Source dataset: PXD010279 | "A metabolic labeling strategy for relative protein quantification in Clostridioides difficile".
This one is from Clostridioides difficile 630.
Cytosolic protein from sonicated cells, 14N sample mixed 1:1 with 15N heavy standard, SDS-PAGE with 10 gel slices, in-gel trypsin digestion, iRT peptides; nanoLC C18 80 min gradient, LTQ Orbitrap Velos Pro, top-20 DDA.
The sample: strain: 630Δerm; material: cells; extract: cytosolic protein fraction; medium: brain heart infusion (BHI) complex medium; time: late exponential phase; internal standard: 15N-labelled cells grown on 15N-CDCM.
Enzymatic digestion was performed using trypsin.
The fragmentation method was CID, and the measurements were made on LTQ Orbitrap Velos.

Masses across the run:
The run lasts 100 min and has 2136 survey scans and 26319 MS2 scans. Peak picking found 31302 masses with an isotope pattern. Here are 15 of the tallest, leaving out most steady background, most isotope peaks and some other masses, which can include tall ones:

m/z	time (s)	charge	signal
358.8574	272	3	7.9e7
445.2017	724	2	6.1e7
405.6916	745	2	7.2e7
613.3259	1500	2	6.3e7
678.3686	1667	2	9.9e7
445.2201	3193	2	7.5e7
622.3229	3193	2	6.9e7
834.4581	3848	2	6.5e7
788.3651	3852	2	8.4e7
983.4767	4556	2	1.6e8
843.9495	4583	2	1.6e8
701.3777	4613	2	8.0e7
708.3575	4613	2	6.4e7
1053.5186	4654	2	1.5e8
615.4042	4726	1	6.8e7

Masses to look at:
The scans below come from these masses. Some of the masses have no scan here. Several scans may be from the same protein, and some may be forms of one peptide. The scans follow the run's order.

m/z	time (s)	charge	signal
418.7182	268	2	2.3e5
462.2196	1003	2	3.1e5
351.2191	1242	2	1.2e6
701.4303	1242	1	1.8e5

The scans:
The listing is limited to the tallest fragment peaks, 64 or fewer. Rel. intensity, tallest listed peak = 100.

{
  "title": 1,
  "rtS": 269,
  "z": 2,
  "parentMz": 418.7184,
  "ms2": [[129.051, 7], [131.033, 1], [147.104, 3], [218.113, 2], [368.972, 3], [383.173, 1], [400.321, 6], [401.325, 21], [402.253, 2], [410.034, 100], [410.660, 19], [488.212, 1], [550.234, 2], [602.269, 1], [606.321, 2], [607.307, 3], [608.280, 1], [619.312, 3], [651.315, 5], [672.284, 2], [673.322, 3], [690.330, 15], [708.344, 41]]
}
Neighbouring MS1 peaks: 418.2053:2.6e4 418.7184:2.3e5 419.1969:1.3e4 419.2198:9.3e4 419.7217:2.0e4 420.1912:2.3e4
Matched peaks:
* 602.27 = b6-17
* 651.32 = y6
* 673.32 = b7-17
* 690.33 = b7
* 708.34 = y7
Possible sequences: {"KGTSNMAK": 0.90}

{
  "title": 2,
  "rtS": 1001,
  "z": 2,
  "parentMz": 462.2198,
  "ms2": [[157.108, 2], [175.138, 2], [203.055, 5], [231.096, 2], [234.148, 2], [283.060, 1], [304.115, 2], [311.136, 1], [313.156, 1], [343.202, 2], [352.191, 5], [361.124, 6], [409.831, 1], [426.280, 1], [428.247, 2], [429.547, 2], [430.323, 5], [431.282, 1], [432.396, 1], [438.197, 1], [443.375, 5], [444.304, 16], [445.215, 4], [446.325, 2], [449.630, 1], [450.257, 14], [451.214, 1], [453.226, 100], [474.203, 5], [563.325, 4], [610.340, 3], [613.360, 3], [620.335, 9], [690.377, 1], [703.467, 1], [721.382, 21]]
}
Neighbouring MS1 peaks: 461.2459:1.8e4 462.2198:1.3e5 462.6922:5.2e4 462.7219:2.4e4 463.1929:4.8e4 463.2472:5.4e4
Matched peaks:
* 234.15 = y2
* 304.12 = b3
* 352.19 = y7-18^2+
* 361.12 = b4
* 453.23 = p-18^2+
* 474.20 = b5
* 563.33 = y5
* 620.34 = y6
* 721.38 = y7
Possible sequences: {"SDTGIN(deam)TSK": 0.95}

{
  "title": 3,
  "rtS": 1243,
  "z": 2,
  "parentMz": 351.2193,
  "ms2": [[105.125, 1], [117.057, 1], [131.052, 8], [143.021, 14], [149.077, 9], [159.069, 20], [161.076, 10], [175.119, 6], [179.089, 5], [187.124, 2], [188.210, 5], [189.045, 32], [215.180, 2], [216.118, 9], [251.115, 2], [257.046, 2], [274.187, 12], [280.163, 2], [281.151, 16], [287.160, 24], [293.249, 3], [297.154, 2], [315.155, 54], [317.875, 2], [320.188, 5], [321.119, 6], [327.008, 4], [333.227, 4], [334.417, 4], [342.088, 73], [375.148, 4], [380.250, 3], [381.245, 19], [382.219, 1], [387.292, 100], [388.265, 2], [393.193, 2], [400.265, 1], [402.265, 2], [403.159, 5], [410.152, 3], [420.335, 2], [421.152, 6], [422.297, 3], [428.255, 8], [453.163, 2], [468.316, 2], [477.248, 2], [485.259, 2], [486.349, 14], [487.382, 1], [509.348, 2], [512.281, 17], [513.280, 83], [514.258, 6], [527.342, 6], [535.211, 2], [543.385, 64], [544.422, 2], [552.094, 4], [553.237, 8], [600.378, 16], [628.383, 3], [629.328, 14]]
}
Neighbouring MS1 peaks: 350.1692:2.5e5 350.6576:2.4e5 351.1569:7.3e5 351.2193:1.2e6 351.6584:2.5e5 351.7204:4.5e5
Matched peaks:
* 175.12 = y1
* 274.19 = y2
* 297.15 = b4-18
* 315.16 = b4
* 428.26 = b5
* 486.35 = y4
* 600.38 = y6
Possible sequences: {"TGGVLVR": 0.99}

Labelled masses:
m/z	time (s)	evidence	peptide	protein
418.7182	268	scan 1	KGTSNMAK	cobT
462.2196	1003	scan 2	SDTGIN(deam)TSK	slpA
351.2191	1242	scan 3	TGGVLVR	ribBA
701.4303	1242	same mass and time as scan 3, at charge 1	TGGVLVR	ribBA